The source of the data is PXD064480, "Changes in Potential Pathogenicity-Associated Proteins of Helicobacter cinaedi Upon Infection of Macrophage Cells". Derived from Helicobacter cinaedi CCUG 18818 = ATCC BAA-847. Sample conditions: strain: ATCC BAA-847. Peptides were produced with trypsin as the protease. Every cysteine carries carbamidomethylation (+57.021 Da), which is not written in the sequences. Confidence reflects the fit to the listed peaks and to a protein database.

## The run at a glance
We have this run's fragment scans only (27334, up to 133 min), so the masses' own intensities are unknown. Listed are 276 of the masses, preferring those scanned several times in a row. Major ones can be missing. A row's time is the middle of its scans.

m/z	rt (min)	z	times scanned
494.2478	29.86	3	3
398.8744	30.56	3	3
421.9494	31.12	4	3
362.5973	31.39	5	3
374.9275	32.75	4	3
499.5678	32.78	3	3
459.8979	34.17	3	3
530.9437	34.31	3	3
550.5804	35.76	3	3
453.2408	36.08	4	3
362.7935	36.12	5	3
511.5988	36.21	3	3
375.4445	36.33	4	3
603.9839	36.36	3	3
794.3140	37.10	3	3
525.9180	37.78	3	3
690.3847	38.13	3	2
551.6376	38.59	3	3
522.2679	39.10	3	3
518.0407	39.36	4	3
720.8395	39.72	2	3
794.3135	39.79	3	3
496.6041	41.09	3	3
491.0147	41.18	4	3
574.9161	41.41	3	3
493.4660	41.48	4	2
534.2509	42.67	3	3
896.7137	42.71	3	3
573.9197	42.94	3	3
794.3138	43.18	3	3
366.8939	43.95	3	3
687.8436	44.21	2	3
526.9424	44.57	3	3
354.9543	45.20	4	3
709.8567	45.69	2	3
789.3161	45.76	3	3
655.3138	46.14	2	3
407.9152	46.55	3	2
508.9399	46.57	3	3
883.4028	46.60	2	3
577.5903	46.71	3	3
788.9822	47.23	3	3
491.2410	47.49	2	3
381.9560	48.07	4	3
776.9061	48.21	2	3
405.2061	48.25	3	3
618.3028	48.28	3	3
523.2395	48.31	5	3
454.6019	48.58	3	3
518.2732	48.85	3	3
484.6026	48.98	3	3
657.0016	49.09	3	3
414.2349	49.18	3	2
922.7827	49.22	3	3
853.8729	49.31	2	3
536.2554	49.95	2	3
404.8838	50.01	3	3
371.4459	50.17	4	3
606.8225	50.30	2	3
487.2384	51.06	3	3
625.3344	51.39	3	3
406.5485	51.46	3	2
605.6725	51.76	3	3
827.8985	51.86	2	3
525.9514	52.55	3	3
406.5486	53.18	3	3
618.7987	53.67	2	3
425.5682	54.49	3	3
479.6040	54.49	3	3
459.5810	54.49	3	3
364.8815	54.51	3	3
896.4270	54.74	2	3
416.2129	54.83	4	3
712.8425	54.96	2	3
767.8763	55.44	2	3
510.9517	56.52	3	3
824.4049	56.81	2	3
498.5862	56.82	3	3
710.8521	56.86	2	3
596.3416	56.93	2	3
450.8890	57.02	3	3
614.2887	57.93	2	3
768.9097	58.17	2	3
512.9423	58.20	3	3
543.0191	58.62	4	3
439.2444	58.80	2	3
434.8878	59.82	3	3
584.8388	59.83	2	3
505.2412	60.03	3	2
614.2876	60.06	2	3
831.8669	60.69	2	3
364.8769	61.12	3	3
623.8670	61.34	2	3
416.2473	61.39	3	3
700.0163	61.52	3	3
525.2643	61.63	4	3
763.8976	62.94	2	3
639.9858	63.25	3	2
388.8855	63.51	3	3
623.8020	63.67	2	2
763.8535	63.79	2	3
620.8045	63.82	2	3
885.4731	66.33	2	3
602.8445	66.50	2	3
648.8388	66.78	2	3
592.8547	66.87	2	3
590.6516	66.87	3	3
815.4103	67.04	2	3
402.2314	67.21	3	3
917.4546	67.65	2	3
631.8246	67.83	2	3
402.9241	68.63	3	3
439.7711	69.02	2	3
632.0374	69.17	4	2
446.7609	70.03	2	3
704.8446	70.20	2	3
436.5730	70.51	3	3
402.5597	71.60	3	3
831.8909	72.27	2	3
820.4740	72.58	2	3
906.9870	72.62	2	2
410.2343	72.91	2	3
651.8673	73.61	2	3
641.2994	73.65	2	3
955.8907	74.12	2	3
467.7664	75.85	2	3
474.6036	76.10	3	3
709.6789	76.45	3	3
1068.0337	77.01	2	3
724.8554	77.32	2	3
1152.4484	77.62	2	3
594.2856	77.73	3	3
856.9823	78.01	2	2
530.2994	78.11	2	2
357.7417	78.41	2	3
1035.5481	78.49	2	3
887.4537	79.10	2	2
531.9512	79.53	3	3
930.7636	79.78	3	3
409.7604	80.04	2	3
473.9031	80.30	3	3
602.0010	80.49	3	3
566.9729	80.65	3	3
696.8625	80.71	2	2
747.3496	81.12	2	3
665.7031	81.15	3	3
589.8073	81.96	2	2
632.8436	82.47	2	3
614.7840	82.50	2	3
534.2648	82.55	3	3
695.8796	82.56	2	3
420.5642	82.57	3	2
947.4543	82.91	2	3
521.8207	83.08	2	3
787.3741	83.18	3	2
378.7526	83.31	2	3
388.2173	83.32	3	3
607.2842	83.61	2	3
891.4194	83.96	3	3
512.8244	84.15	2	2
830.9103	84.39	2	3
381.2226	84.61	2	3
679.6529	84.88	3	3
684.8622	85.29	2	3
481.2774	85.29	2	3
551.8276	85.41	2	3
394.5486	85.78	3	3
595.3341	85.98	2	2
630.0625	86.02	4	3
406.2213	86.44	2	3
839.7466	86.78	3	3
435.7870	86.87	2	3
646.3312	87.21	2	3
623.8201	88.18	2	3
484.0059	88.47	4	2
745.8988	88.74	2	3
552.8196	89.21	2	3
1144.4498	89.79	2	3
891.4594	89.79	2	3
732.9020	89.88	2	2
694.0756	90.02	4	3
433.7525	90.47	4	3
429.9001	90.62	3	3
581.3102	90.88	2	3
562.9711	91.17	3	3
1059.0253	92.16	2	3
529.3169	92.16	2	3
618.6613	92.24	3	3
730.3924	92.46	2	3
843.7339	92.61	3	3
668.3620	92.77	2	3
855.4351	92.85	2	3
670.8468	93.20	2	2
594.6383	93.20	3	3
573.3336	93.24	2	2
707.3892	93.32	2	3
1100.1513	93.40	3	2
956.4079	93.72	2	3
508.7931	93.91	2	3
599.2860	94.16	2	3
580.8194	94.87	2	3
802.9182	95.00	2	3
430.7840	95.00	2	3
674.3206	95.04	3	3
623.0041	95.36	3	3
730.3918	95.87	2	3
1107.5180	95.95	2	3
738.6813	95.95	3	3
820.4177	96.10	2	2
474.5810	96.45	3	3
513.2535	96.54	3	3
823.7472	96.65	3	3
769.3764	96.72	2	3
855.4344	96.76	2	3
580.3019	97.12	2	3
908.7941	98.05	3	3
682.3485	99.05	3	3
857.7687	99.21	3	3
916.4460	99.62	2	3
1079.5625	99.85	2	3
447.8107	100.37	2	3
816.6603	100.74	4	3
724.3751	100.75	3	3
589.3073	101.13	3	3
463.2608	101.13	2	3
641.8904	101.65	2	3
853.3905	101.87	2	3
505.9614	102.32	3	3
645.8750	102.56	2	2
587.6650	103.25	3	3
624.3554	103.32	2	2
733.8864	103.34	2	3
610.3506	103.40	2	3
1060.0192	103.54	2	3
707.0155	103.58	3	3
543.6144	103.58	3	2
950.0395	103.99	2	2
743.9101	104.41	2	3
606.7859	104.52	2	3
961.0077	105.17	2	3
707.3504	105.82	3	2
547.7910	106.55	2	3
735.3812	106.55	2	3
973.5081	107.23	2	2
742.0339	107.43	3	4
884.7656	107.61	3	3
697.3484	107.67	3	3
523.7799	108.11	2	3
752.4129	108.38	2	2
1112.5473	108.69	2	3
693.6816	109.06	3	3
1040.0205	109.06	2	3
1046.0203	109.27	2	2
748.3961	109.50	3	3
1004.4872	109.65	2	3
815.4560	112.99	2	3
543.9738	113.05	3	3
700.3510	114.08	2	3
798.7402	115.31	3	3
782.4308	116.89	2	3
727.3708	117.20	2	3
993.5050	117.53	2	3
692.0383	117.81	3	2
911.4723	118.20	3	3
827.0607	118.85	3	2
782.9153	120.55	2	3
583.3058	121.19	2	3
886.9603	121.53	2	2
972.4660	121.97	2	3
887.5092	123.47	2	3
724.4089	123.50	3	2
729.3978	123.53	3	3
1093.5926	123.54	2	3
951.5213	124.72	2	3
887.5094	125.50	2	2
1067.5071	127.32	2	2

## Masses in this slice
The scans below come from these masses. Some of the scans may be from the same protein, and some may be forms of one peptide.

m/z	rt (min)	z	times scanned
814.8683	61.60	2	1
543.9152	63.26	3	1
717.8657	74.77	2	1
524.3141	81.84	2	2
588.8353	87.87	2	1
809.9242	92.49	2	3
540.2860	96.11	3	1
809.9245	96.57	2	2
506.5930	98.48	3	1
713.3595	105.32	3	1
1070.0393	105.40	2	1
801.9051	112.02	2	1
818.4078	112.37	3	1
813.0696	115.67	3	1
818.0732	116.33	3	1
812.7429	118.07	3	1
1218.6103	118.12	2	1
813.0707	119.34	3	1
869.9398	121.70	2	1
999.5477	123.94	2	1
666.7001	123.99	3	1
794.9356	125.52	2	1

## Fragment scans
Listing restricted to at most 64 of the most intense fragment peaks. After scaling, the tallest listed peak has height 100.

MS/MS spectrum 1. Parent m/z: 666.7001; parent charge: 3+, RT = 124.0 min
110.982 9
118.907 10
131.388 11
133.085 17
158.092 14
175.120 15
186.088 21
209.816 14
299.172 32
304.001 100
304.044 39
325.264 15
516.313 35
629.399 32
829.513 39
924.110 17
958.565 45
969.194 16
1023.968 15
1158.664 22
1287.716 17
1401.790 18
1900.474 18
Proposed sequence: NALVANQESLESLLELVR 99%
From: Mechanosensitive ion channel membrane protein (HCBAA847_1984, A0AAI8MQH7)
What each peak is: 175.120 (y1), 516.313 (y4), 629.399 (y5), 829.513 (y7), 958.565 (y8), 1158.664 (y10), 1287.716 (y11), 186.088 (b2), 299.172 (b3), 158.092 (a2)

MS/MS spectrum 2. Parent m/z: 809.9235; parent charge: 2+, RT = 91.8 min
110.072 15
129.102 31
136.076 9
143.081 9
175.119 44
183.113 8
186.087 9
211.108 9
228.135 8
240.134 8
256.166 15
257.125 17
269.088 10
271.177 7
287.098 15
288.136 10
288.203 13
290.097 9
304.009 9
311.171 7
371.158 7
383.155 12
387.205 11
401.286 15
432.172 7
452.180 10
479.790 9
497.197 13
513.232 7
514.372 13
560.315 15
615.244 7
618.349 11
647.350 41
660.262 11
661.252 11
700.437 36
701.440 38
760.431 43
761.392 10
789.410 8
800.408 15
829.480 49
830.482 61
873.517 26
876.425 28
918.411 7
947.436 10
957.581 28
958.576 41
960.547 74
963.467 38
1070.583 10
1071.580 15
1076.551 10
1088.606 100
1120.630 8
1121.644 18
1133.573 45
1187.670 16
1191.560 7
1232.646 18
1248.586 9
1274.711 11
Proposed sequence: AASDSVQSLLSSAQVR 99%
From: Penicillin-binding protein activator LpoB (HCBAA847_1005, A0AAI8MMB9)
What each peak is: 175.119 (y1), 560.315 (y5), 647.350 (y6), 760.431 (y7), 873.517 (y8), 960.547 (y9), 1088.606 (y10), 1187.670 (y11), 1274.711 (y12), 143.081 (b2), 432.172 (b5), 1071.580 (y10-17), 513.232 (b6-18), 290.097 (int(SDS))

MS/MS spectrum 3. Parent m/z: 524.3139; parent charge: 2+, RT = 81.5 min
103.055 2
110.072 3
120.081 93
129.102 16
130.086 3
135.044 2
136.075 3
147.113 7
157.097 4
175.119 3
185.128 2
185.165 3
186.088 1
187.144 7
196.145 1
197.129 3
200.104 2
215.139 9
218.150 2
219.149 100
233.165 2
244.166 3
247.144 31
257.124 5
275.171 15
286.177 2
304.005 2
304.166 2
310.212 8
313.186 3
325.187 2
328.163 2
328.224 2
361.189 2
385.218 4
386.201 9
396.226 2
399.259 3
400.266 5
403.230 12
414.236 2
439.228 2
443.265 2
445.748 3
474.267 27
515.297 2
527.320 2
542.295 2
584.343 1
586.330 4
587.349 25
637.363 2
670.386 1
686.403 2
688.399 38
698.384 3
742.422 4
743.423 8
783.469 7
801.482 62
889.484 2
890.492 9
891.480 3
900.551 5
Proposed sequence: FVLTLAQGAK 99%
From: Penicillin-binding protein activator LpoB (HCBAA847_1005, A0AAI8MMB9)
What each peak is: 147.113 (y1), 218.150 (y2), 275.171 (y3), 403.230 (y4), 474.267 (y5), 587.349 (y6), 688.399 (y7), 801.482 (y8), 900.551 (y9), 247.144 (b2), 129.102 (y1-18), 130.086 (y1-17), 385.218 (y4-18), 386.201 (y4-17), 670.386 (y7-18), 783.469 (y8-18), 443.265 (b4-18), 219.149 (a2), 185.128 (int(LA)), 186.088 (int(QG)), 187.144 (int(LT-28)), 197.129 (int(LT-18)), 200.104 (int(AQ)), 215.139 (int(LT)), 257.124 (int(AQG)), 286.177 (int(TLA)), 310.212 (int(LTL-18)), 313.186 (int(LAQ)), 328.163 (int(AQGA)), 328.224 (int(LTL)), 399.259 (int(LTLA)), 414.236 (int(TLAQ)), 120.081 (imm(F))

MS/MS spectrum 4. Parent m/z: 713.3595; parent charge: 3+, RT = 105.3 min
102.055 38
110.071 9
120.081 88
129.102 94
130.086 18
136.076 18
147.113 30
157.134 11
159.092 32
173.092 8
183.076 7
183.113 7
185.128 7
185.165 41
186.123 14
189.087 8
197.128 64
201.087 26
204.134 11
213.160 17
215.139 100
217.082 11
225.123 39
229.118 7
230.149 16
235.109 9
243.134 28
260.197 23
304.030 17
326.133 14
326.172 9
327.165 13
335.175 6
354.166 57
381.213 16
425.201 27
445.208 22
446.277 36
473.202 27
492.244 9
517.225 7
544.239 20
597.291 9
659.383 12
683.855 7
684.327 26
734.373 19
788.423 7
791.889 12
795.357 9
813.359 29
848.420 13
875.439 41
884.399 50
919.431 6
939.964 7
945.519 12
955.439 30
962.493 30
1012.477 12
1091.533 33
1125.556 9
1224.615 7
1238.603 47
Proposed sequence: ELEAIDTKFESSENVWLK 99%
From: Mechanosensitive ion channel membrane protein (HCBAA847_1984, A0AAI8MQH7)
What each peak is: 147.113 (y1), 260.197 (y2), 446.277 (y3), 659.383 (y5), 788.423 (y6), 962.493 (y8), 1091.533 (y9), 1238.603 (y10), 683.855 (y11^2), 734.373 (y12^2), 791.889 (y13^2), 848.420 (y14^2), 243.134 (b2), 129.102 (y1-18), 130.086 (y1-17), 875.439 (y15-17^2), 939.964 (y16-17^2), 225.123 (b2-18), 354.166 (b3-18), 425.201 (b4-18), 102.055 (a1), 215.139 (a2), 157.134 (int(AI-28)), 173.092 (int(EA-28)), 183.076 (int(EA-18)), 185.128 (int(AI)), 189.087 (int(DT-28)), 201.087 (int(EA)), 217.082 (int(DT)), 229.118 (int(ID)), 230.149 (int(TK)), 492.244 (int(DTKF)), 120.081 (imm(F)), 159.092 (imm(W))

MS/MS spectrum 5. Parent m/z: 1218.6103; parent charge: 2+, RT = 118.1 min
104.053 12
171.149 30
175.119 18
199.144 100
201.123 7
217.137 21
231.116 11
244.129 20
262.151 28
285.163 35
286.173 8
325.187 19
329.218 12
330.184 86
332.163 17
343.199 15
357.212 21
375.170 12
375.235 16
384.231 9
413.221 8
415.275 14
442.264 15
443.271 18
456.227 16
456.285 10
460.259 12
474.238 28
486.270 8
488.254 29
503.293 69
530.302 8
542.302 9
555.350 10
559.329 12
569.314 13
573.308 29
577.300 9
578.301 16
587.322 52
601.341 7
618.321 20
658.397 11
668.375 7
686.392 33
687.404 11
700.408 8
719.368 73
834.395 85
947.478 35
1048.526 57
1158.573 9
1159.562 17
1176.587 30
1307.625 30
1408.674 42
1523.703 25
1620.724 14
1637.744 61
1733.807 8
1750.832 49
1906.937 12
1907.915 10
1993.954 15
Proposed sequence: VVMISGVINDTMQTIDTDQLSR 99%
From: Penicillin-binding protein activator LpoB (HCBAA847_1005, A0AAI8MMB9)
What each peak is: 175.119 (y1), 262.151 (y2), 375.235 (y3), 503.293 (y4), 618.321 (y5), 719.368 (y6), 834.395 (y7), 947.478 (y8), 1048.526 (y9), 1176.587 (y10), 1307.625 (y11), 1408.674 (y12), 1523.703 (y13), 1637.744 (y14), 1750.832 (y15), 1993.954 (y18), 199.144 (b2), 330.184 (b3), 443.271 (b4), 530.302 (b5), 587.322 (b6), 686.392 (b7), 486.270 (y4-17), 1158.573 (y10-18), 1159.562 (y10-17), 1620.724 (y14-17), 1733.807 (y15-17), 569.314 (b6-18), 668.375 (b7-18), 171.149 (a2), 415.275 (a4), 559.329 (a6), 658.397 (a7), 201.123 (int(IS)), 231.116 (int(VM)), 244.129 (int(SGV)), 325.187 (int(QTI-18)), 332.163 (int(MIS)), 343.199 (int(QTI)), 357.212 (int(ISGV)), 474.238 (int(MQTI)), 104.053 (imm(M))

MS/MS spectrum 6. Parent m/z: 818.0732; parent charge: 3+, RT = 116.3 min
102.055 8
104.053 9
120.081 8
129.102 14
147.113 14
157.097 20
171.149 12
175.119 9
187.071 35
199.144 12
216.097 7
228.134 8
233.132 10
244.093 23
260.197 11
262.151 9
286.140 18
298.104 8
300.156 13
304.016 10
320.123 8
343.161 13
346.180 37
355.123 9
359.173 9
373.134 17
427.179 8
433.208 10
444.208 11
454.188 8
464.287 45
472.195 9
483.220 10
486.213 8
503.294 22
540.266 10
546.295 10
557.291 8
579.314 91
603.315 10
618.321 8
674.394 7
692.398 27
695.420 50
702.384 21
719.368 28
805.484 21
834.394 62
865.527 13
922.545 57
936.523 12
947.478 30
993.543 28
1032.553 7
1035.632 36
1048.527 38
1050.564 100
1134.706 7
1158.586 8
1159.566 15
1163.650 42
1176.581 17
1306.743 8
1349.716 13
Against scan 5, the neutral mass is about 15.99 Da heavier. Recurring here: that scan's y2, y4, y5, y6, y7, y8, y9 and y10. Shifted by that mass: scan 5's b3 to 346.180, b5 to 546.295, b6 to 603.315, b7 to 702.384.
Proposed sequence: VVM(+15.99)ISGVINDTMQTIDTDQLSR 99%
From: Penicillin-binding protein activator LpoB (HCBAA847_1005, A0AAI8MMB9)
What each peak is: 175.119 (y1), 262.151 (y2), 503.294 (y4), 618.321 (y5), 719.368 (y6), 834.394 (y7), 947.478 (y8), 1048.527 (y9), 1176.581 (y10), 199.144 (b2), 346.180 (b3), 546.295 (b5), 603.315 (b6), 702.384 (b7), 1159.566 (y10-17), 171.149 (a2), 674.394 (a7), 343.161 (int(IND)), 444.208 (int(INDT)), 104.053 (imm(M))

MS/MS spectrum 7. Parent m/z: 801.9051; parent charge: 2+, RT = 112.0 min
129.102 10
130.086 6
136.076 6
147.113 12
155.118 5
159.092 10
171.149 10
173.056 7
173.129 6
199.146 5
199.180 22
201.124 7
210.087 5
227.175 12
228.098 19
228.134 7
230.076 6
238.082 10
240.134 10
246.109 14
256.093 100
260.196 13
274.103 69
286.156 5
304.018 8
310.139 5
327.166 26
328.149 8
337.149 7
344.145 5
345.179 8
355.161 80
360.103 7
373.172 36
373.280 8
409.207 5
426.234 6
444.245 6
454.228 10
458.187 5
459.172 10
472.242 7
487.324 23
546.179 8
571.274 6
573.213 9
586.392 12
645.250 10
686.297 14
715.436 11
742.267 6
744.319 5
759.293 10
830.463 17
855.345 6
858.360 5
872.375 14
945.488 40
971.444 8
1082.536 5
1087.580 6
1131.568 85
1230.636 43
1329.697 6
Proposed sequence: DGTVVWDDEVNIIK 99%
From: Penicillin-binding protein activator LpoB (HCBAA847_1005, A0AAI8MMB9)
What each peak is: 147.113 (y1), 260.196 (y2), 373.280 (y3), 487.324 (y4), 586.392 (y5), 715.436 (y6), 830.463 (y7), 945.488 (y8), 1131.568 (y9), 1230.636 (y10), 1329.697 (y11), 173.056 (b2), 274.103 (b3), 373.172 (b4), 472.242 (b5), 129.102 (y1-18), 130.086 (y1-17), 256.093 (b3-18), 355.161 (b4-18), 454.228 (b5-18), 246.109 (a3), 345.179 (a4), 444.245 (a5), 173.129 (int(TV-28)), 199.180 (int(II-28)), 201.124 (int(TV)), 227.175 (int(II)), 228.134 (int(NI)), 286.156 (int(VW)), 344.145 (int(DEV)), 360.103 (int(DDE)), 458.187 (int(DEVN)), 459.172 (int(DDEV)), 546.179 (int(WDDE)), 159.092 (imm(W))

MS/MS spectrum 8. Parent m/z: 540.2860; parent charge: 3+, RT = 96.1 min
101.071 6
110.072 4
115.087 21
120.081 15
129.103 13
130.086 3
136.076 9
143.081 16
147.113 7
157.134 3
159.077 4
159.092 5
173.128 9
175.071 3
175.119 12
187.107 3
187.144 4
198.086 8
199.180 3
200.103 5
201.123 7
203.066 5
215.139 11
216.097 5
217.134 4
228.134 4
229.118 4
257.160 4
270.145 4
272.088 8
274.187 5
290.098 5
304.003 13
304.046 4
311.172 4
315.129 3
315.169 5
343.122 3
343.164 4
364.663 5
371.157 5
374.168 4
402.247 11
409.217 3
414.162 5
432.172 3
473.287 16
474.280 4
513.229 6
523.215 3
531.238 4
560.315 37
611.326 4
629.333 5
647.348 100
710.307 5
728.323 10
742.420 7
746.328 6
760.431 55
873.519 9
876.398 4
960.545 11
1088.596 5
Same neutral mass as scan 2, at another charge, but 4 min later. Recurring here: scan 2's b5, y1, y5, y6, y7, y8, y9 and y10.
Proposed sequence: AASDSVQSLLSSAQVR 99%
From: Penicillin-binding protein activator LpoB (HCBAA847_1005, A0AAI8MMB9)
What each peak is: 175.119 (y1), 274.187 (y2), 402.247 (y3), 473.287 (y4), 560.315 (y5), 647.348 (y6), 760.431 (y7), 873.519 (y8), 960.545 (y9), 1088.596 (y10), 143.081 (b2), 432.172 (b5), 531.238 (b6), 746.328 (b8), 257.160 (y2-17), 629.333 (y6-18), 315.169 (y6-18^2), 742.420 (y7-18), 414.162 (b5-18), 513.229 (b6-18), 728.323 (b8-18), 115.087 (a2), 159.077 (int(AS)), 173.128 (int(SL-28)), 175.071 (int(SS)), 187.107 (int(SV)), 198.086 (int(QS-18)), 200.103 (int(AQ)), 201.123 (int(SL)), 203.066 (int(SD)), 216.097 (int(QS)), 228.134 (int(VQ)), 272.088 (int(SDS-18)), 290.098 (int(SDS)), 374.168 (int(SSAQ)), 101.071 (imm(Q))

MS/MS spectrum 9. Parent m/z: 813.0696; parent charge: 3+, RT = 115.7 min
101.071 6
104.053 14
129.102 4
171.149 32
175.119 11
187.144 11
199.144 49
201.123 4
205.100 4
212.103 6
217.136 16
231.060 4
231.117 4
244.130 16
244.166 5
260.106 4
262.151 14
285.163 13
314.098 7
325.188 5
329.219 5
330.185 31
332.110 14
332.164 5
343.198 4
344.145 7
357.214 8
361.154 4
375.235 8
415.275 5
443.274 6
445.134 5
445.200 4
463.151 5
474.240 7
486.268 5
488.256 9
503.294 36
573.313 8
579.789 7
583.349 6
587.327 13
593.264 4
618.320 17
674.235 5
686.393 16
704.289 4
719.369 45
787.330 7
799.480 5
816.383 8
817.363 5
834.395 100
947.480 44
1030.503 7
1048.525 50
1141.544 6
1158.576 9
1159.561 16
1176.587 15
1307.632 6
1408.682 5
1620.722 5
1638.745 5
Against scan 5, the neutral mass is about 0.98 Da heavier. The peaks in common include scan 5's y5, y6, y7, y8, y9, y10, y11 and y12.
Proposed sequence: VVMISGVIN(+0.98)DTMQTIDTDQLSR 90%
From: Penicillin-binding protein activator LpoB (HCBAA847_1005, A0AAI8MMB9)
What each peak is: 175.119 (y1), 262.151 (y2), 375.235 (y3), 503.294 (y4), 618.320 (y5), 719.369 (y6), 834.395 (y7), 947.480 (y8), 474.240 (y8^2), 1048.525 (y9), 1176.587 (y10), 1307.632 (y11), 1408.682 (y12), 199.144 (b2), 330.185 (b3), 443.274 (b4), 587.327 (b6), 686.393 (b7), 799.480 (b8), 486.268 (y4-17), 816.383 (y7-18), 817.363 (y7-17), 1158.576 (y10-18), 1159.561 (y10-17), 579.789 (y10-18^2), 1620.722 (y14-18), 171.149 (a2), 415.275 (a4), 201.123 (int(IS)), 231.060 (int(N(+0.98)D)), 231.117 (int(VM)), 244.130 (int(SGV)), 260.106 (int(MQ)), 314.098 (int(N(+0.98)DT-18)), 325.188 (int(QTI-18)), 332.110 (int(N(+0.98)DT)), 332.164 (int(MIS)), 343.198 (int(QTI)), 344.145 (int(IN(+0.98)D)), 357.214 (int(ISGV)), 361.154 (int(TMQ)), 463.151 (int(N(+0.98)DTM)), 101.071 (imm(Q)), 104.053 (imm(M))

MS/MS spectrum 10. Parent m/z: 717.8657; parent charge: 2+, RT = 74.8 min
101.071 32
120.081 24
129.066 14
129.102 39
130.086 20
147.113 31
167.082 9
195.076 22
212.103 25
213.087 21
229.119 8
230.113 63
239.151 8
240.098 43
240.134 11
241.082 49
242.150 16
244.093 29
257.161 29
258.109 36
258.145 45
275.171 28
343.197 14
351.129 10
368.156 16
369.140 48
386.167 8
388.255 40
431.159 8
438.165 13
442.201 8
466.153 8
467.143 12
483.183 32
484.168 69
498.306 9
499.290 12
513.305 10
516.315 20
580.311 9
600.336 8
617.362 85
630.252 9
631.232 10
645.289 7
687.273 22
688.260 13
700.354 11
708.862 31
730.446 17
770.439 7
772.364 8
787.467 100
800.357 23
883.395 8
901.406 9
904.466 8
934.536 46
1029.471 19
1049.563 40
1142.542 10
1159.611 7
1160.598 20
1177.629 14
Proposed sequence: QEQDFGITQLQK 99%
From: Mechanosensitive ion channel membrane protein (HCBAA847_1984, A0AAI8MQH7)
What each peak is: 147.113 (y1), 275.171 (y2), 388.255 (y3), 516.315 (y4), 617.362 (y5), 730.446 (y6), 787.467 (y7), 934.536 (y8), 1049.563 (y9), 1177.629 (y10), 258.109 (b2), 386.167 (b3), 129.102 (y1-18), 130.086 (y1-17), 257.161 (y2-18), 258.145 (y2-17), 498.306 (y4-18), 499.290 (y4-17), 600.336 (y5-17), 770.439 (y7-17), 1159.611 (y10-18), 1160.598 (y10-17), 580.311 (y10-18^2), 240.098 (b2-18), 241.082 (b2-17), 368.156 (b3-18), 369.140 (b3-17), 483.183 (b4-18), 484.168 (b4-17), 630.252 (b5-18), 631.232 (b5-17), 687.273 (b6-18), 688.260 (b6-17), 800.357 (b7-18), 901.406 (b8-18), 1029.471 (b9-18), 1142.542 (b10-18), 101.071 (a1), 230.113 (a2), 708.862 (prec-18^2), 242.150 (int(QL)), 244.093 (int(QD)), 343.197 (int(ITQ)), 120.081 (imm(F))

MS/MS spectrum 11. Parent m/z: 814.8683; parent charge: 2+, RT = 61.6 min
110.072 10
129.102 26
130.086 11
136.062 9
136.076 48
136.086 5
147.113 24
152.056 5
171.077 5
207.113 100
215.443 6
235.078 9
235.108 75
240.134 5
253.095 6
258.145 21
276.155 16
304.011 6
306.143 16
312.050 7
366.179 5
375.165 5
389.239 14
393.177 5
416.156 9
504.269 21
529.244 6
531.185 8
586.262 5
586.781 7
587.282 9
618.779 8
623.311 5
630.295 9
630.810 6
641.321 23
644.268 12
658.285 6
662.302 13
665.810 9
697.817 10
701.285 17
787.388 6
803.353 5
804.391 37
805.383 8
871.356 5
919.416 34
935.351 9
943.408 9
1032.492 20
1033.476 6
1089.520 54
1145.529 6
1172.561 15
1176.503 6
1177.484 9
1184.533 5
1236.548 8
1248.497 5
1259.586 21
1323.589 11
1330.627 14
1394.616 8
Proposed sequence: AYASM(+15.99)GLDYHDIEK 99%
From: Penicillin-binding protein activator LpoB (HCBAA847_1005, A0AAI8MMB9)
What each peak is: 147.113 (y1), 276.155 (y2), 389.239 (y3), 504.269 (y4), 641.321 (y5), 804.391 (y6), 919.416 (y7), 1032.492 (y8), 1089.520 (y9), 1236.548 (y10), 618.779 (y10^2), 1323.589 (y11), 662.302 (y11^2), 1394.616 (y12), 697.817 (y12^2), 235.108 (b2), 306.143 (b3), 393.177 (b4), 129.102 (y1-18), 130.086 (y1-17), 258.145 (y2-18), 623.311 (y5-18), 1172.561 (y10-64), 586.781 (y10-64^2), 1259.586 (y11-64), 630.295 (y11-64^2), 1330.627 (y12-64), 375.165 (b4-18), 1176.503 (b11-64), 207.113 (a2), 253.095 (int(HD)), 366.179 (int(HDI)), 416.156 (int(DYH)), 529.244 (int(LDYH)), 531.185 (int(DYHD)), 110.072 (imm(H)), 136.076 (imm(Y)), 587.282 (y10-64^2 M+1)

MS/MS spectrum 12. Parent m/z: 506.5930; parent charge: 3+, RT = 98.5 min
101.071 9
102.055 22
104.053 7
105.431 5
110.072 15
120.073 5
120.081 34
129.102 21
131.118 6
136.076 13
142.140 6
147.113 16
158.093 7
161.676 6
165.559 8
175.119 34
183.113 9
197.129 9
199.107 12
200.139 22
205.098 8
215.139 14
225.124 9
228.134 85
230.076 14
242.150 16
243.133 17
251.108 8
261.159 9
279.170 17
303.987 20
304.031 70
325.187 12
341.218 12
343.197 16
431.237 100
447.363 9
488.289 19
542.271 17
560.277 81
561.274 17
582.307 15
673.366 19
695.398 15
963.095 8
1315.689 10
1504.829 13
Proposed sequence: IQTMLEELEGAQR 99%
From: Mechanosensitive ion channel membrane protein (HCBAA847_1984, A0AAI8MQH7)
What each peak is: 175.119 (y1), 431.237 (y4), 560.277 (y5), 673.366 (y6), 242.150 (b2), 343.197 (b3), 158.093 (y1-17), 542.271 (y5-18), 225.124 (b2-17), 325.187 (b3-18), 101.071 (imm(Q)), 102.055 (imm(E)), 104.053 (imm(M))

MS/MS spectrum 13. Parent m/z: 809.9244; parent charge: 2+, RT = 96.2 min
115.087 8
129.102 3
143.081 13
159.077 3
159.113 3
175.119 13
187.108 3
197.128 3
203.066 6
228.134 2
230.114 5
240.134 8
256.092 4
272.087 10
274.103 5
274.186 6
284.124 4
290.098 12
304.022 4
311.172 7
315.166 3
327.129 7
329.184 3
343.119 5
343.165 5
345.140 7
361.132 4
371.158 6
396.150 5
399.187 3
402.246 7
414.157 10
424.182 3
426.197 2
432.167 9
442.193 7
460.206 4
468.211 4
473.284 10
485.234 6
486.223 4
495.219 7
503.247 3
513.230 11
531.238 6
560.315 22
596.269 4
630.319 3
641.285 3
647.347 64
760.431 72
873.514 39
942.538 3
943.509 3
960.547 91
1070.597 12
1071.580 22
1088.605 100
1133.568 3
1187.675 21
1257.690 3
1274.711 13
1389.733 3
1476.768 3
Same precursor as scan 2, but 4 min later. The peaks in common include scan 2's y5, y6, y7, y8, y9, y10, y11 and y12.
Proposed sequence: AASDSVQSLLSSAQVR 99%
From: Penicillin-binding protein activator LpoB (HCBAA847_1005, A0AAI8MMB9)
What each peak is: 175.119 (y1), 274.186 (y2), 402.246 (y3), 473.284 (y4), 560.315 (y5), 647.347 (y6), 760.431 (y7), 873.514 (y8), 960.547 (y9), 1088.605 (y10), 1187.675 (y11), 1274.711 (y12), 1389.733 (y13), 1476.768 (y14), 143.081 (b2), 230.114 (b3), 345.140 (b4), 531.238 (b6), 630.319 (y6-17), 942.538 (y9-18), 1070.597 (y10-18), 1071.580 (y10-17), 1257.690 (y12-17), 327.129 (b4-18), 414.157 (b5-18), 513.230 (b6-18), 641.285 (b7-18), 115.087 (a2), 503.247 (a6), 159.077 (int(AS)), 159.113 (int(SV-28)), 187.108 (int(SV)), 203.066 (int(SD)), 228.134 (int(VQ)), 256.092 (int(ASD-18)), 272.087 (int(SDS-18)), 274.103 (int(ASD)), 290.098 (int(SDS)), 311.172 (int(QSL-18)), 315.166 (int(SVQ)), 329.184 (int(QSL)), 361.132 (int(ASDS))

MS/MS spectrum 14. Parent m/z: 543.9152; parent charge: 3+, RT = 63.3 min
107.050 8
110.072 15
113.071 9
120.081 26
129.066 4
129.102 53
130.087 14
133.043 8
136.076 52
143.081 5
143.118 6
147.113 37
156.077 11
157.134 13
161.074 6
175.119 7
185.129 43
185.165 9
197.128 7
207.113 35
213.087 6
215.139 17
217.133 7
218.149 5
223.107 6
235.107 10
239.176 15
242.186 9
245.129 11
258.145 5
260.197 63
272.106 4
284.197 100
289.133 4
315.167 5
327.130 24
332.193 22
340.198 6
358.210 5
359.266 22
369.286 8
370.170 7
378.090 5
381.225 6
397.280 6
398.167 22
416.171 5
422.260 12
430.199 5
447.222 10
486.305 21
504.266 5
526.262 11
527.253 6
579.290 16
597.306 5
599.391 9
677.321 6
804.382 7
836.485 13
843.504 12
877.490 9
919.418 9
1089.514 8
Proposed sequence: AYASM(+15.99)GLDYHDIEK picked at isotope +1 85%
From: Penicillin-binding protein activator LpoB (HCBAA847_1005, A0AAI8MMB9)
What each peak is: 147.113 (y1), 504.266 (y4), 804.382 (y6), 919.418 (y7), 1089.514 (y9), 235.107 (b2), 129.102 (y1-18), 130.087 (y1-17), 258.145 (y2-18), 207.113 (a2), 110.072 (imm(H)), 136.076 (imm(Y))

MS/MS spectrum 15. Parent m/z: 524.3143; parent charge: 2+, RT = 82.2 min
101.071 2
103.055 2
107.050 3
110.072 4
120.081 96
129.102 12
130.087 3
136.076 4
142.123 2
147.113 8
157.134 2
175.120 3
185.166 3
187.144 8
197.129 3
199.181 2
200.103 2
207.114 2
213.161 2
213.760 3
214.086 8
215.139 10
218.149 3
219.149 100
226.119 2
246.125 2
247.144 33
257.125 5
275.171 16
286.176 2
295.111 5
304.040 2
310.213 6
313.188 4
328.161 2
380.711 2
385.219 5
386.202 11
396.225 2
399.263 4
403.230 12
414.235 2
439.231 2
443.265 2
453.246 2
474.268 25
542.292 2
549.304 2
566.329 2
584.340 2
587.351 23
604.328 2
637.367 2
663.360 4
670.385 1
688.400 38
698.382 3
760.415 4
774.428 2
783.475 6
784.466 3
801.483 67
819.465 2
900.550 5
Same precursor as scan 3. The peaks in common include scan 3's y2, y3, y4, y5, y6, y7, y8 and y9.
Proposed sequence: FVLTLAQGAK 99%
From: Penicillin-binding protein activator LpoB (HCBAA847_1005, A0AAI8MMB9)
What each peak is: 147.113 (y1), 218.149 (y2), 275.171 (y3), 403.230 (y4), 474.268 (y5), 587.351 (y6), 688.400 (y7), 801.483 (y8), 900.550 (y9), 247.144 (b2), 129.102 (y1-18), 130.087 (y1-17), 385.219 (y4-18), 386.202 (y4-17), 670.385 (y7-18), 783.475 (y8-18), 443.265 (b4-18), 219.149 (a2), 185.166 (int(VL-28)), 187.144 (int(LT-28)), 197.129 (int(LT-18)), 200.103 (int(AQ)), 213.161 (int(VL)), 215.139 (int(LT)), 257.125 (int(AQG)), 286.176 (int(TLA)), 313.188 (int(LAQ)), 328.161 (int(AQGA)), 399.263 (int(LTLA)), 414.235 (int(TLAQ)), 101.071 (imm(Q)), 120.081 (imm(F))

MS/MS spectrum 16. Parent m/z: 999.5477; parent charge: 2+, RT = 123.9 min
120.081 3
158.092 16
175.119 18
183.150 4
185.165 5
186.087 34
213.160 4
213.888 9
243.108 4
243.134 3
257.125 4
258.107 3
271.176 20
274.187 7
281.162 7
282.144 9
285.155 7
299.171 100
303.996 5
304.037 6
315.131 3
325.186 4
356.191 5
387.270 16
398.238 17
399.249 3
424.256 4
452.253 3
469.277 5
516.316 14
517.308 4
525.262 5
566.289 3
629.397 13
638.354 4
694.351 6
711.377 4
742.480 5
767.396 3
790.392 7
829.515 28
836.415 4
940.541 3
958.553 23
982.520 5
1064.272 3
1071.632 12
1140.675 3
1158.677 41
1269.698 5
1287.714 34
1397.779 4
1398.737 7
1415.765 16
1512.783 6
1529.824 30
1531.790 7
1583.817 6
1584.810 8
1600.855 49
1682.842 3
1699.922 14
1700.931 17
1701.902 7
The same neutral mass as scan 1, at another charge and at about the same time. Recurring here: scan 1's b3, y1, y4, y5, y7, y8, y10 and y11.
Proposed sequence: NALVANQESLESLLELVR 99%
From: Mechanosensitive ion channel membrane protein (HCBAA847_1984, A0AAI8MQH7)
What each peak is: 175.119 (y1), 274.187 (y2), 387.270 (y3), 516.316 (y4), 629.397 (y5), 742.480 (y6), 829.515 (y7), 958.553 (y8), 1071.632 (y9), 1158.677 (y10), 1287.714 (y11), 1415.765 (y12), 1529.824 (y13), 1600.855 (y14), 1699.922 (y15), 186.087 (b2), 299.171 (b3), 398.238 (b4), 469.277 (b5), 711.377 (b7), 940.541 (y8-18), 1269.698 (y11-18), 1398.737 (y12-17), 1512.783 (y13-17), 1583.817 (y14-17), 281.162 (b3-18), 282.144 (b3-17), 452.253 (b5-17), 566.289 (b6-17), 694.351 (b7-17), 158.092 (a2), 271.176 (a3), 185.165 (int(LV-28)), 213.160 (int(LV)), 243.108 (int(NQ)), 243.134 (int(LE)), 258.107 (int(QE)), 285.155 (int(VAN)), 1584.810 (y14-17 M+1), 1700.931 (y15 M+1)

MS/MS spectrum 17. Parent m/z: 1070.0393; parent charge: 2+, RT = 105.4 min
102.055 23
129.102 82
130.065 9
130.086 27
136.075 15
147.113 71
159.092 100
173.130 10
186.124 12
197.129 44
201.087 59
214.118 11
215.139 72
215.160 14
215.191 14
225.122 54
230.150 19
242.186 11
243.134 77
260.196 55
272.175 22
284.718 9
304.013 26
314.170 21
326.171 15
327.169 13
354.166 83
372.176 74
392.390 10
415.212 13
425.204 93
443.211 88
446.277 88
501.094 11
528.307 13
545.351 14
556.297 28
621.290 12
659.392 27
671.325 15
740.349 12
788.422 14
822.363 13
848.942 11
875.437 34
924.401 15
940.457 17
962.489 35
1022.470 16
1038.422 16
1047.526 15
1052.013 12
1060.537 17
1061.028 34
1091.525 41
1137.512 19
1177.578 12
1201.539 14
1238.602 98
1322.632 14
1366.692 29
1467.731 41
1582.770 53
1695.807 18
Proposed sequence: ELEAIDTKFESSENVWLK picked at isotope +1 99%
From: Mechanosensitive ion channel membrane protein (HCBAA847_1984, A0AAI8MQH7)
What each peak is: 147.113 (y1), 260.196 (y2), 446.277 (y3), 545.351 (y4), 659.392 (y5), 788.422 (y6), 962.489 (y8), 1091.525 (y9), 1238.602 (y10), 1366.692 (y11), 1467.731 (y12), 1582.770 (y13), 243.134 (b2), 372.176 (b3), 443.211 (b4), 556.297 (b5), 671.325 (b6), 1047.526 (b9), 740.349 (b13^2), 129.102 (y1-18), 130.086 (y1-17), 242.186 (y2-18), 875.437 (y15-17^2), 225.122 (b2-18), 354.166 (b3-18), 425.204 (b4-18), 102.055 (a1), 215.139 (a2), 1060.537 (prec-18^2), 1061.028 (prec-17^2), 186.124 (int(NV-28)), 201.087 (int(EA)), 214.118 (int(NV)), 230.150 (int(TK)), 314.170 (int(LEA)), 159.092 (imm(W))

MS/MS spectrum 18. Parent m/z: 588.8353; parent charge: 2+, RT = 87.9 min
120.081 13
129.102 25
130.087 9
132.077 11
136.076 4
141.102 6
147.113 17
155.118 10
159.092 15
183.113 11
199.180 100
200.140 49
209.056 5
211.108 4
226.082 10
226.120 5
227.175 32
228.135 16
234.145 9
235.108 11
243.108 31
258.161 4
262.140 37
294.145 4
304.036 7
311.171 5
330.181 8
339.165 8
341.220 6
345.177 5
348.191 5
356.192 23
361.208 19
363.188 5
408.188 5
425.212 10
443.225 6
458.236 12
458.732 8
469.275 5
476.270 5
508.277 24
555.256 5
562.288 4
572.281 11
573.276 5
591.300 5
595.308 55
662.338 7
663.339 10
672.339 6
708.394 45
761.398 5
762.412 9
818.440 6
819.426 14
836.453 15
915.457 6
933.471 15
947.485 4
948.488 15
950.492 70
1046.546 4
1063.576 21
Proposed sequence: ILNQLSFVDK 99%
From: Mechanosensitive ion channel membrane protein (HCBAA847_1984, A0AAI8MQH7)
What each peak is: 147.113 (y1), 262.140 (y2), 361.208 (y3), 508.277 (y4), 595.308 (y5), 708.394 (y6), 836.453 (y7), 950.492 (y8), 1063.576 (y9), 227.175 (b2), 341.220 (b3), 469.275 (b4), 129.102 (y1-18), 130.087 (y1-17), 818.440 (y7-18), 819.426 (y7-17), 933.471 (y8-17), 1046.546 (y9-17), 199.180 (a2), 235.108 (int(SF)), 243.108 (int(NQ)), 330.181 (int(LSF-18)), 348.191 (int(LSF)), 356.192 (int(LNQ)), 443.225 (int(NQLS)), 120.081 (imm(F))
Probable second peptide in the scan: NIWVADIESK, charge 2, m/z 587.81; its peaks: 228.135 (b2), 234.145 (y2), 363.188 (y3), 476.270 (y4), 591.300 (y5), 662.338 (y6), 761.398 (y7), 947.485 (y8)

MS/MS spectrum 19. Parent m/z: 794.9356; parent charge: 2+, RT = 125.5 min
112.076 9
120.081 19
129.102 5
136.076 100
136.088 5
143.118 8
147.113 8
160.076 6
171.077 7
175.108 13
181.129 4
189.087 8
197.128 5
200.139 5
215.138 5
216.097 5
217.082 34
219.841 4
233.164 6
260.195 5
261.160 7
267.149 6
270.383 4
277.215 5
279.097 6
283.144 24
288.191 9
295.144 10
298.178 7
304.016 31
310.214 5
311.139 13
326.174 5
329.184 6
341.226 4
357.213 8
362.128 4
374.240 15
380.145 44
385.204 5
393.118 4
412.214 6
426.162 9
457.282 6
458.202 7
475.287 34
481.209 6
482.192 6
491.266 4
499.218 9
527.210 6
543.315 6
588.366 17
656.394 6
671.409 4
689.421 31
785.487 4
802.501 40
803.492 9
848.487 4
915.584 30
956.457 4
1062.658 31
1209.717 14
Proposed sequence: TDYFFLLTLTNLK 99%
From: Penicillin-binding protein activator LpoB (HCBAA847_1005, A0AAI8MMB9)
What each peak is: 147.113 (y1), 260.195 (y2), 374.240 (y3), 475.287 (y4), 588.366 (y5), 689.421 (y6), 802.501 (y7), 915.584 (y8), 1062.658 (y9), 1209.717 (y10), 217.082 (b2), 380.145 (b3), 527.210 (b4), 129.102 (y1-18), 357.213 (y3-17), 457.282 (y4-18), 671.409 (y6-18), 785.487 (y7-17), 362.128 (b3-18), 189.087 (a2), 499.218 (a4), 197.128 (int(LT-18)), 215.138 (int(LT)), 216.097 (int(TN)), 233.164 (int(FL-28)), 261.160 (int(FL)), 267.149 (int(FF-28)), 279.097 (int(DY)), 283.144 (int(YF-28)), 295.144 (int(FF)), 311.139 (int(YF)), 329.184 (int(LTN)), 426.162 (int(DYF)), 120.081 (imm(F)), 136.076 (imm(Y))

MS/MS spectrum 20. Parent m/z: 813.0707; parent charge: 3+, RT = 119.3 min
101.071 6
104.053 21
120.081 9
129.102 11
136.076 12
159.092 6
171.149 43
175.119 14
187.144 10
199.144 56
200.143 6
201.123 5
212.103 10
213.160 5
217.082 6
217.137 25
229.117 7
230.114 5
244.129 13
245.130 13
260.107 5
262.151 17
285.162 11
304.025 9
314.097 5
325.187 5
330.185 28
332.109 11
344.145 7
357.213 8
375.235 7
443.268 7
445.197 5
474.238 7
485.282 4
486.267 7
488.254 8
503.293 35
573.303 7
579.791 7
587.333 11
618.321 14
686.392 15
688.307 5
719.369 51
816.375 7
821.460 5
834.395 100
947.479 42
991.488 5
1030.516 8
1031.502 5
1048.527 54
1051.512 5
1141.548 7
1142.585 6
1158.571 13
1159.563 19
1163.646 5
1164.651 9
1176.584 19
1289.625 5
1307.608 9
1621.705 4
The same precursor as scan 9, but 4 min later. The peaks in common include scan 9's y4, y5, y6, y7, y8, y8^2, y9 and y10.
Proposed sequence: VVMISGVIN(+0.98)DTMQTIDTDQLSR 90%
From: Penicillin-binding protein activator LpoB (HCBAA847_1005, A0AAI8MMB9)
What each peak is: 175.119 (y1), 262.151 (y2), 375.235 (y3), 503.293 (y4), 618.321 (y5), 719.369 (y6), 834.395 (y7), 947.479 (y8), 474.238 (y8^2), 1048.527 (y9), 1176.584 (y10), 199.144 (b2), 330.185 (b3), 443.268 (b4), 686.392 (b7), 485.282 (y4-18), 486.267 (y4-17), 1030.516 (y9-18), 1031.502 (y9-17), 1158.571 (y10-18), 1159.563 (y10-17), 579.791 (y10-18^2), 1289.625 (y11-18), 1621.705 (y14-17), 171.149 (a2), 201.123 (int(IS)), 212.103 (int(QT-18)), 213.160 (int(VI)), 217.082 (int(DT)), 217.137 (int(MI-28)), 229.117 (int(IN(+0.98))), 230.114 (int(QT)), 244.129 (int(SGV)), 245.130 (int(MI)), 260.107 (int(MQ)), 314.097 (int(N(+0.98)DT-18)), 332.109 (int(N(+0.98)DT)), 344.145 (int(IN(+0.98)D)), 357.213 (int(ISGV)), 101.071 (imm(Q)), 104.053 (imm(M))

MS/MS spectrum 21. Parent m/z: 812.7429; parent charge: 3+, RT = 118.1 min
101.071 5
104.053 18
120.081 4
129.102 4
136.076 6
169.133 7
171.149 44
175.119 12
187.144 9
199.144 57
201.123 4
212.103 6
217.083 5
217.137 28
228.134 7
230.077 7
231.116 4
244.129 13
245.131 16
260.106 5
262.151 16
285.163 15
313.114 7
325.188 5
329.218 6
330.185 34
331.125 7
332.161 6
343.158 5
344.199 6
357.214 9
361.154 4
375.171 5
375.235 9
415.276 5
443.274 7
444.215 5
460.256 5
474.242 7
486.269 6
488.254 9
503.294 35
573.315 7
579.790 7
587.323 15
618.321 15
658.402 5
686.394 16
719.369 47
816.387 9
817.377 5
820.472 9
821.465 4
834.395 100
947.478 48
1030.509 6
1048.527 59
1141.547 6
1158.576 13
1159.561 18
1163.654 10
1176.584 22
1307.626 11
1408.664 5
The same neutral mass as scan 5, in a different charge state and at about the same time. The peaks in common include scan 5's y5, y6, y7, y8, y9, y10, y11 and y12.
Proposed sequence: VVMISGVINDTMQTIDTDQLSR 99%
From: Penicillin-binding protein activator LpoB (HCBAA847_1005, A0AAI8MMB9)
What each peak is: 175.119 (y1), 262.151 (y2), 375.235 (y3), 503.294 (y4), 618.321 (y5), 719.369 (y6), 834.395 (y7), 947.478 (y8), 474.242 (y8^2), 1048.527 (y9), 1176.584 (y10), 1307.626 (y11), 1408.664 (y12), 199.144 (b2), 330.185 (b3), 587.323 (b6), 686.394 (b7), 486.269 (y4-17), 816.387 (y7-18), 1030.509 (y9-18), 1158.576 (y10-18), 1159.561 (y10-17), 579.790 (y10-18^2), 171.149 (a2), 201.123 (int(IS)), 217.083 (int(DT)), 217.137 (int(MI-28)), 228.134 (int(IN)), 230.077 (int(ND)), 231.116 (int(VM)), 244.129 (int(SGV)), 245.131 (int(MI)), 260.106 (int(MQ)), 313.114 (int(NDT-18)), 331.125 (int(NDT)), 332.161 (int(MIS)), 344.199 (int(VMI)), 357.214 (int(ISGV)), 361.154 (int(TMQ)), 101.071 (imm(Q)), 104.053 (imm(M))

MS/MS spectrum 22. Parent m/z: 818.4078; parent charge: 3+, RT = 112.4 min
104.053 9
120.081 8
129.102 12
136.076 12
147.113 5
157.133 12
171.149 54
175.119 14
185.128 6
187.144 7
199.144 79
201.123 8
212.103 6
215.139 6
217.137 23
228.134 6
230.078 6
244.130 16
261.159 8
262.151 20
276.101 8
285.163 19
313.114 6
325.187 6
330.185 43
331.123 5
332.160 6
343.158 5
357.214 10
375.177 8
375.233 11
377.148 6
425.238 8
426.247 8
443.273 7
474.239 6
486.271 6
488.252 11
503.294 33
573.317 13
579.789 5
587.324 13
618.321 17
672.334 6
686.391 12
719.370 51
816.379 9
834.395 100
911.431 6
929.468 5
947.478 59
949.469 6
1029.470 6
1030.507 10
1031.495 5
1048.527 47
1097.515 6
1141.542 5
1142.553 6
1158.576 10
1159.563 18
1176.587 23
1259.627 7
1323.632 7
Proposed sequence: VVMISGVINDTM(+15.99)QTIDTDQLSR picked at isotope +1 98%
From: Penicillin-binding protein activator LpoB (HCBAA847_1005, A0AAI8MMB9)
What each peak is: 175.119 (y1), 262.151 (y2), 375.233 (y3), 503.294 (y4), 618.321 (y5), 719.370 (y6), 834.395 (y7), 947.478 (y8), 474.239 (y8^2), 1048.527 (y9), 1176.587 (y10), 1323.632 (y11), 199.144 (b2), 330.185 (b3), 443.273 (b4), 587.324 (b6), 686.391 (b7), 486.271 (y4-17), 816.379 (y7-18), 929.468 (y8-18), 1031.495 (y9-17), 1158.576 (y10-18), 1159.563 (y10-17), 579.789 (y10-18^2), 1259.627 (y11-64), 171.149 (a2), 187.144 (int(TI-28)), 201.123 (int(IS)), 215.139 (int(TI)), 228.134 (int(IN)), 230.078 (int(ND)), 244.130 (int(SGV)), 276.101 (int(M(+15.99)Q)), 313.114 (int(NDT-18)), 331.123 (int(NDT)), 357.214 (int(ISGV)), 377.148 (int(TM(+15.99)Q)), 104.053 (imm(M))

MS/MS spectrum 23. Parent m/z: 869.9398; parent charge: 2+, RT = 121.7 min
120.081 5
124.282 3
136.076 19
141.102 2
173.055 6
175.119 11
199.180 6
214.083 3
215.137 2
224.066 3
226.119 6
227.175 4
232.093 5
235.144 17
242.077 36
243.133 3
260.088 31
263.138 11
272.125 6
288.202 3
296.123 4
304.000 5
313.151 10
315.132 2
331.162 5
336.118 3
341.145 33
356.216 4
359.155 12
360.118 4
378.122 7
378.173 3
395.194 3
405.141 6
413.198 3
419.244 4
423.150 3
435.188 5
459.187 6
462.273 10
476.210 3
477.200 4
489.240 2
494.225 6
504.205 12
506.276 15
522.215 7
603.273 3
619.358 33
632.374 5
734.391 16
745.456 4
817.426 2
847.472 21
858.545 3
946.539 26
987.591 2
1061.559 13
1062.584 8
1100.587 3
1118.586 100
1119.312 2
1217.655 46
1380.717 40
Proposed sequence: DGSVYVGDVLDISMLR 99%
From: Mechanosensitive ion channel membrane protein (HCBAA847_1984, A0AAI8MQH7)
What each peak is: 175.119 (y1), 288.202 (y2), 419.244 (y3), 506.276 (y4), 619.358 (y5), 734.391 (y6), 847.472 (y7), 946.539 (y8), 1061.559 (y9), 1118.586 (y10), 1217.655 (y11), 1380.717 (y12), 173.055 (b2), 260.088 (b3), 359.155 (b4), 522.215 (b5), 1100.587 (y10-18), 242.077 (b3-18), 341.145 (b4-18), 504.205 (b5-18), 603.273 (b6-18), 232.093 (a3), 331.162 (a4), 494.225 (a5), 235.144 (int(VY-28)), 263.138 (int(VY)), 272.125 (int(VGD)), 435.188 (int(YVGD)), 136.076 (imm(Y))

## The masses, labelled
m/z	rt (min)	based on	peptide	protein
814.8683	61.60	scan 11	AYASM(+15.99)GLDYHDIEK	Penicillin-binding protein activator LpoB (A0AAI8MMB9)
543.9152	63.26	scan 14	AYASM(+15.99)GLDYHDIEK picked at isotope +1	Penicillin-binding protein activator LpoB (A0AAI8MMB9)
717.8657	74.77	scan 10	QEQDFGITQLQK	Mechanosensitive ion channel membrane protein (A0AAI8MQH7)
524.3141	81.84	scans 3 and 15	FVLTLAQGAK	Penicillin-binding protein activator LpoB (A0AAI8MMB9)
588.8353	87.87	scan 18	ILNQLSFVDK	Mechanosensitive ion channel membrane protein (A0AAI8MQH7)
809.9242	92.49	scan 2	AASDSVQSLLSSAQVR	Penicillin-binding protein activator LpoB (A0AAI8MMB9)
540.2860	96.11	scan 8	AASDSVQSLLSSAQVR	Penicillin-binding protein activator LpoB (A0AAI8MMB9)
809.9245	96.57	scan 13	AASDSVQSLLSSAQVR	Penicillin-binding protein activator LpoB (A0AAI8MMB9)
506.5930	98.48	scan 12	IQTMLEELEGAQR	Mechanosensitive ion channel membrane protein (A0AAI8MQH7)
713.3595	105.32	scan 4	ELEAIDTKFESSENVWLK	Mechanosensitive ion channel membrane protein (A0AAI8MQH7)
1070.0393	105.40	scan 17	ELEAIDTKFESSENVWLK picked at isotope +1	Mechanosensitive ion channel membrane protein (A0AAI8MQH7)
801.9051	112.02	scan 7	DGTVVWDDEVNIIK	Penicillin-binding protein activator LpoB (A0AAI8MMB9)
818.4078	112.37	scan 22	VVMISGVINDTM(+15.99)QTIDTDQLSR picked at isotope +1	Penicillin-binding protein activator LpoB (A0AAI8MMB9)
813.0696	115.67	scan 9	VVMISGVIN(+0.98)DTMQTIDTDQLSR	Penicillin-binding protein activator LpoB (A0AAI8MMB9)
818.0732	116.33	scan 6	VVM(+15.99)ISGVINDTMQTIDTDQLSR	Penicillin-binding protein activator LpoB (A0AAI8MMB9)
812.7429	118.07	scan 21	VVMISGVINDTMQTIDTDQLSR	Penicillin-binding protein activator LpoB (A0AAI8MMB9)
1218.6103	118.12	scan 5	VVMISGVINDTMQTIDTDQLSR	Penicillin-binding protein activator LpoB (A0AAI8MMB9)
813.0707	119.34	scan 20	VVMISGVIN(+0.98)DTMQTIDTDQLSR	Penicillin-binding protein activator LpoB (A0AAI8MMB9)
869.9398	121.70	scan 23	DGSVYVGDVLDISMLR	Mechanosensitive ion channel membrane protein (A0AAI8MQH7)
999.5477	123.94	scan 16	NALVANQESLESLLELVR	Mechanosensitive ion channel membrane protein (A0AAI8MQH7)
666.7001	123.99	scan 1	NALVANQESLESLLELVR	Mechanosensitive ion channel membrane protein (A0AAI8MQH7)
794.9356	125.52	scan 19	TDYFFLLTLTNLK	Penicillin-binding protein activator LpoB (A0AAI8MMB9)

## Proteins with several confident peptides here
- Scans 1, 4, 10, 12, 16, 17, 18 and 23: 6 peptides of Mechanosensitive ion channel membrane protein (HCBAA847_1984, A0AAI8MQH7). These scans cover residues 27-56, 147-164, 169-178, 189-201 and 338-353 of its 545 residues.
- Scans 2, 3, 5, 6, 7, 8, 9, 11, 13, 14, 15, 19, 20, 21 and 22: 6 peptides of Penicillin-binding protein activator LpoB (HCBAA847_1005, A0AAI8MMB9). These scans cover residues 34-63, 73-94, 106-115 and 167-193 of its 202 residues.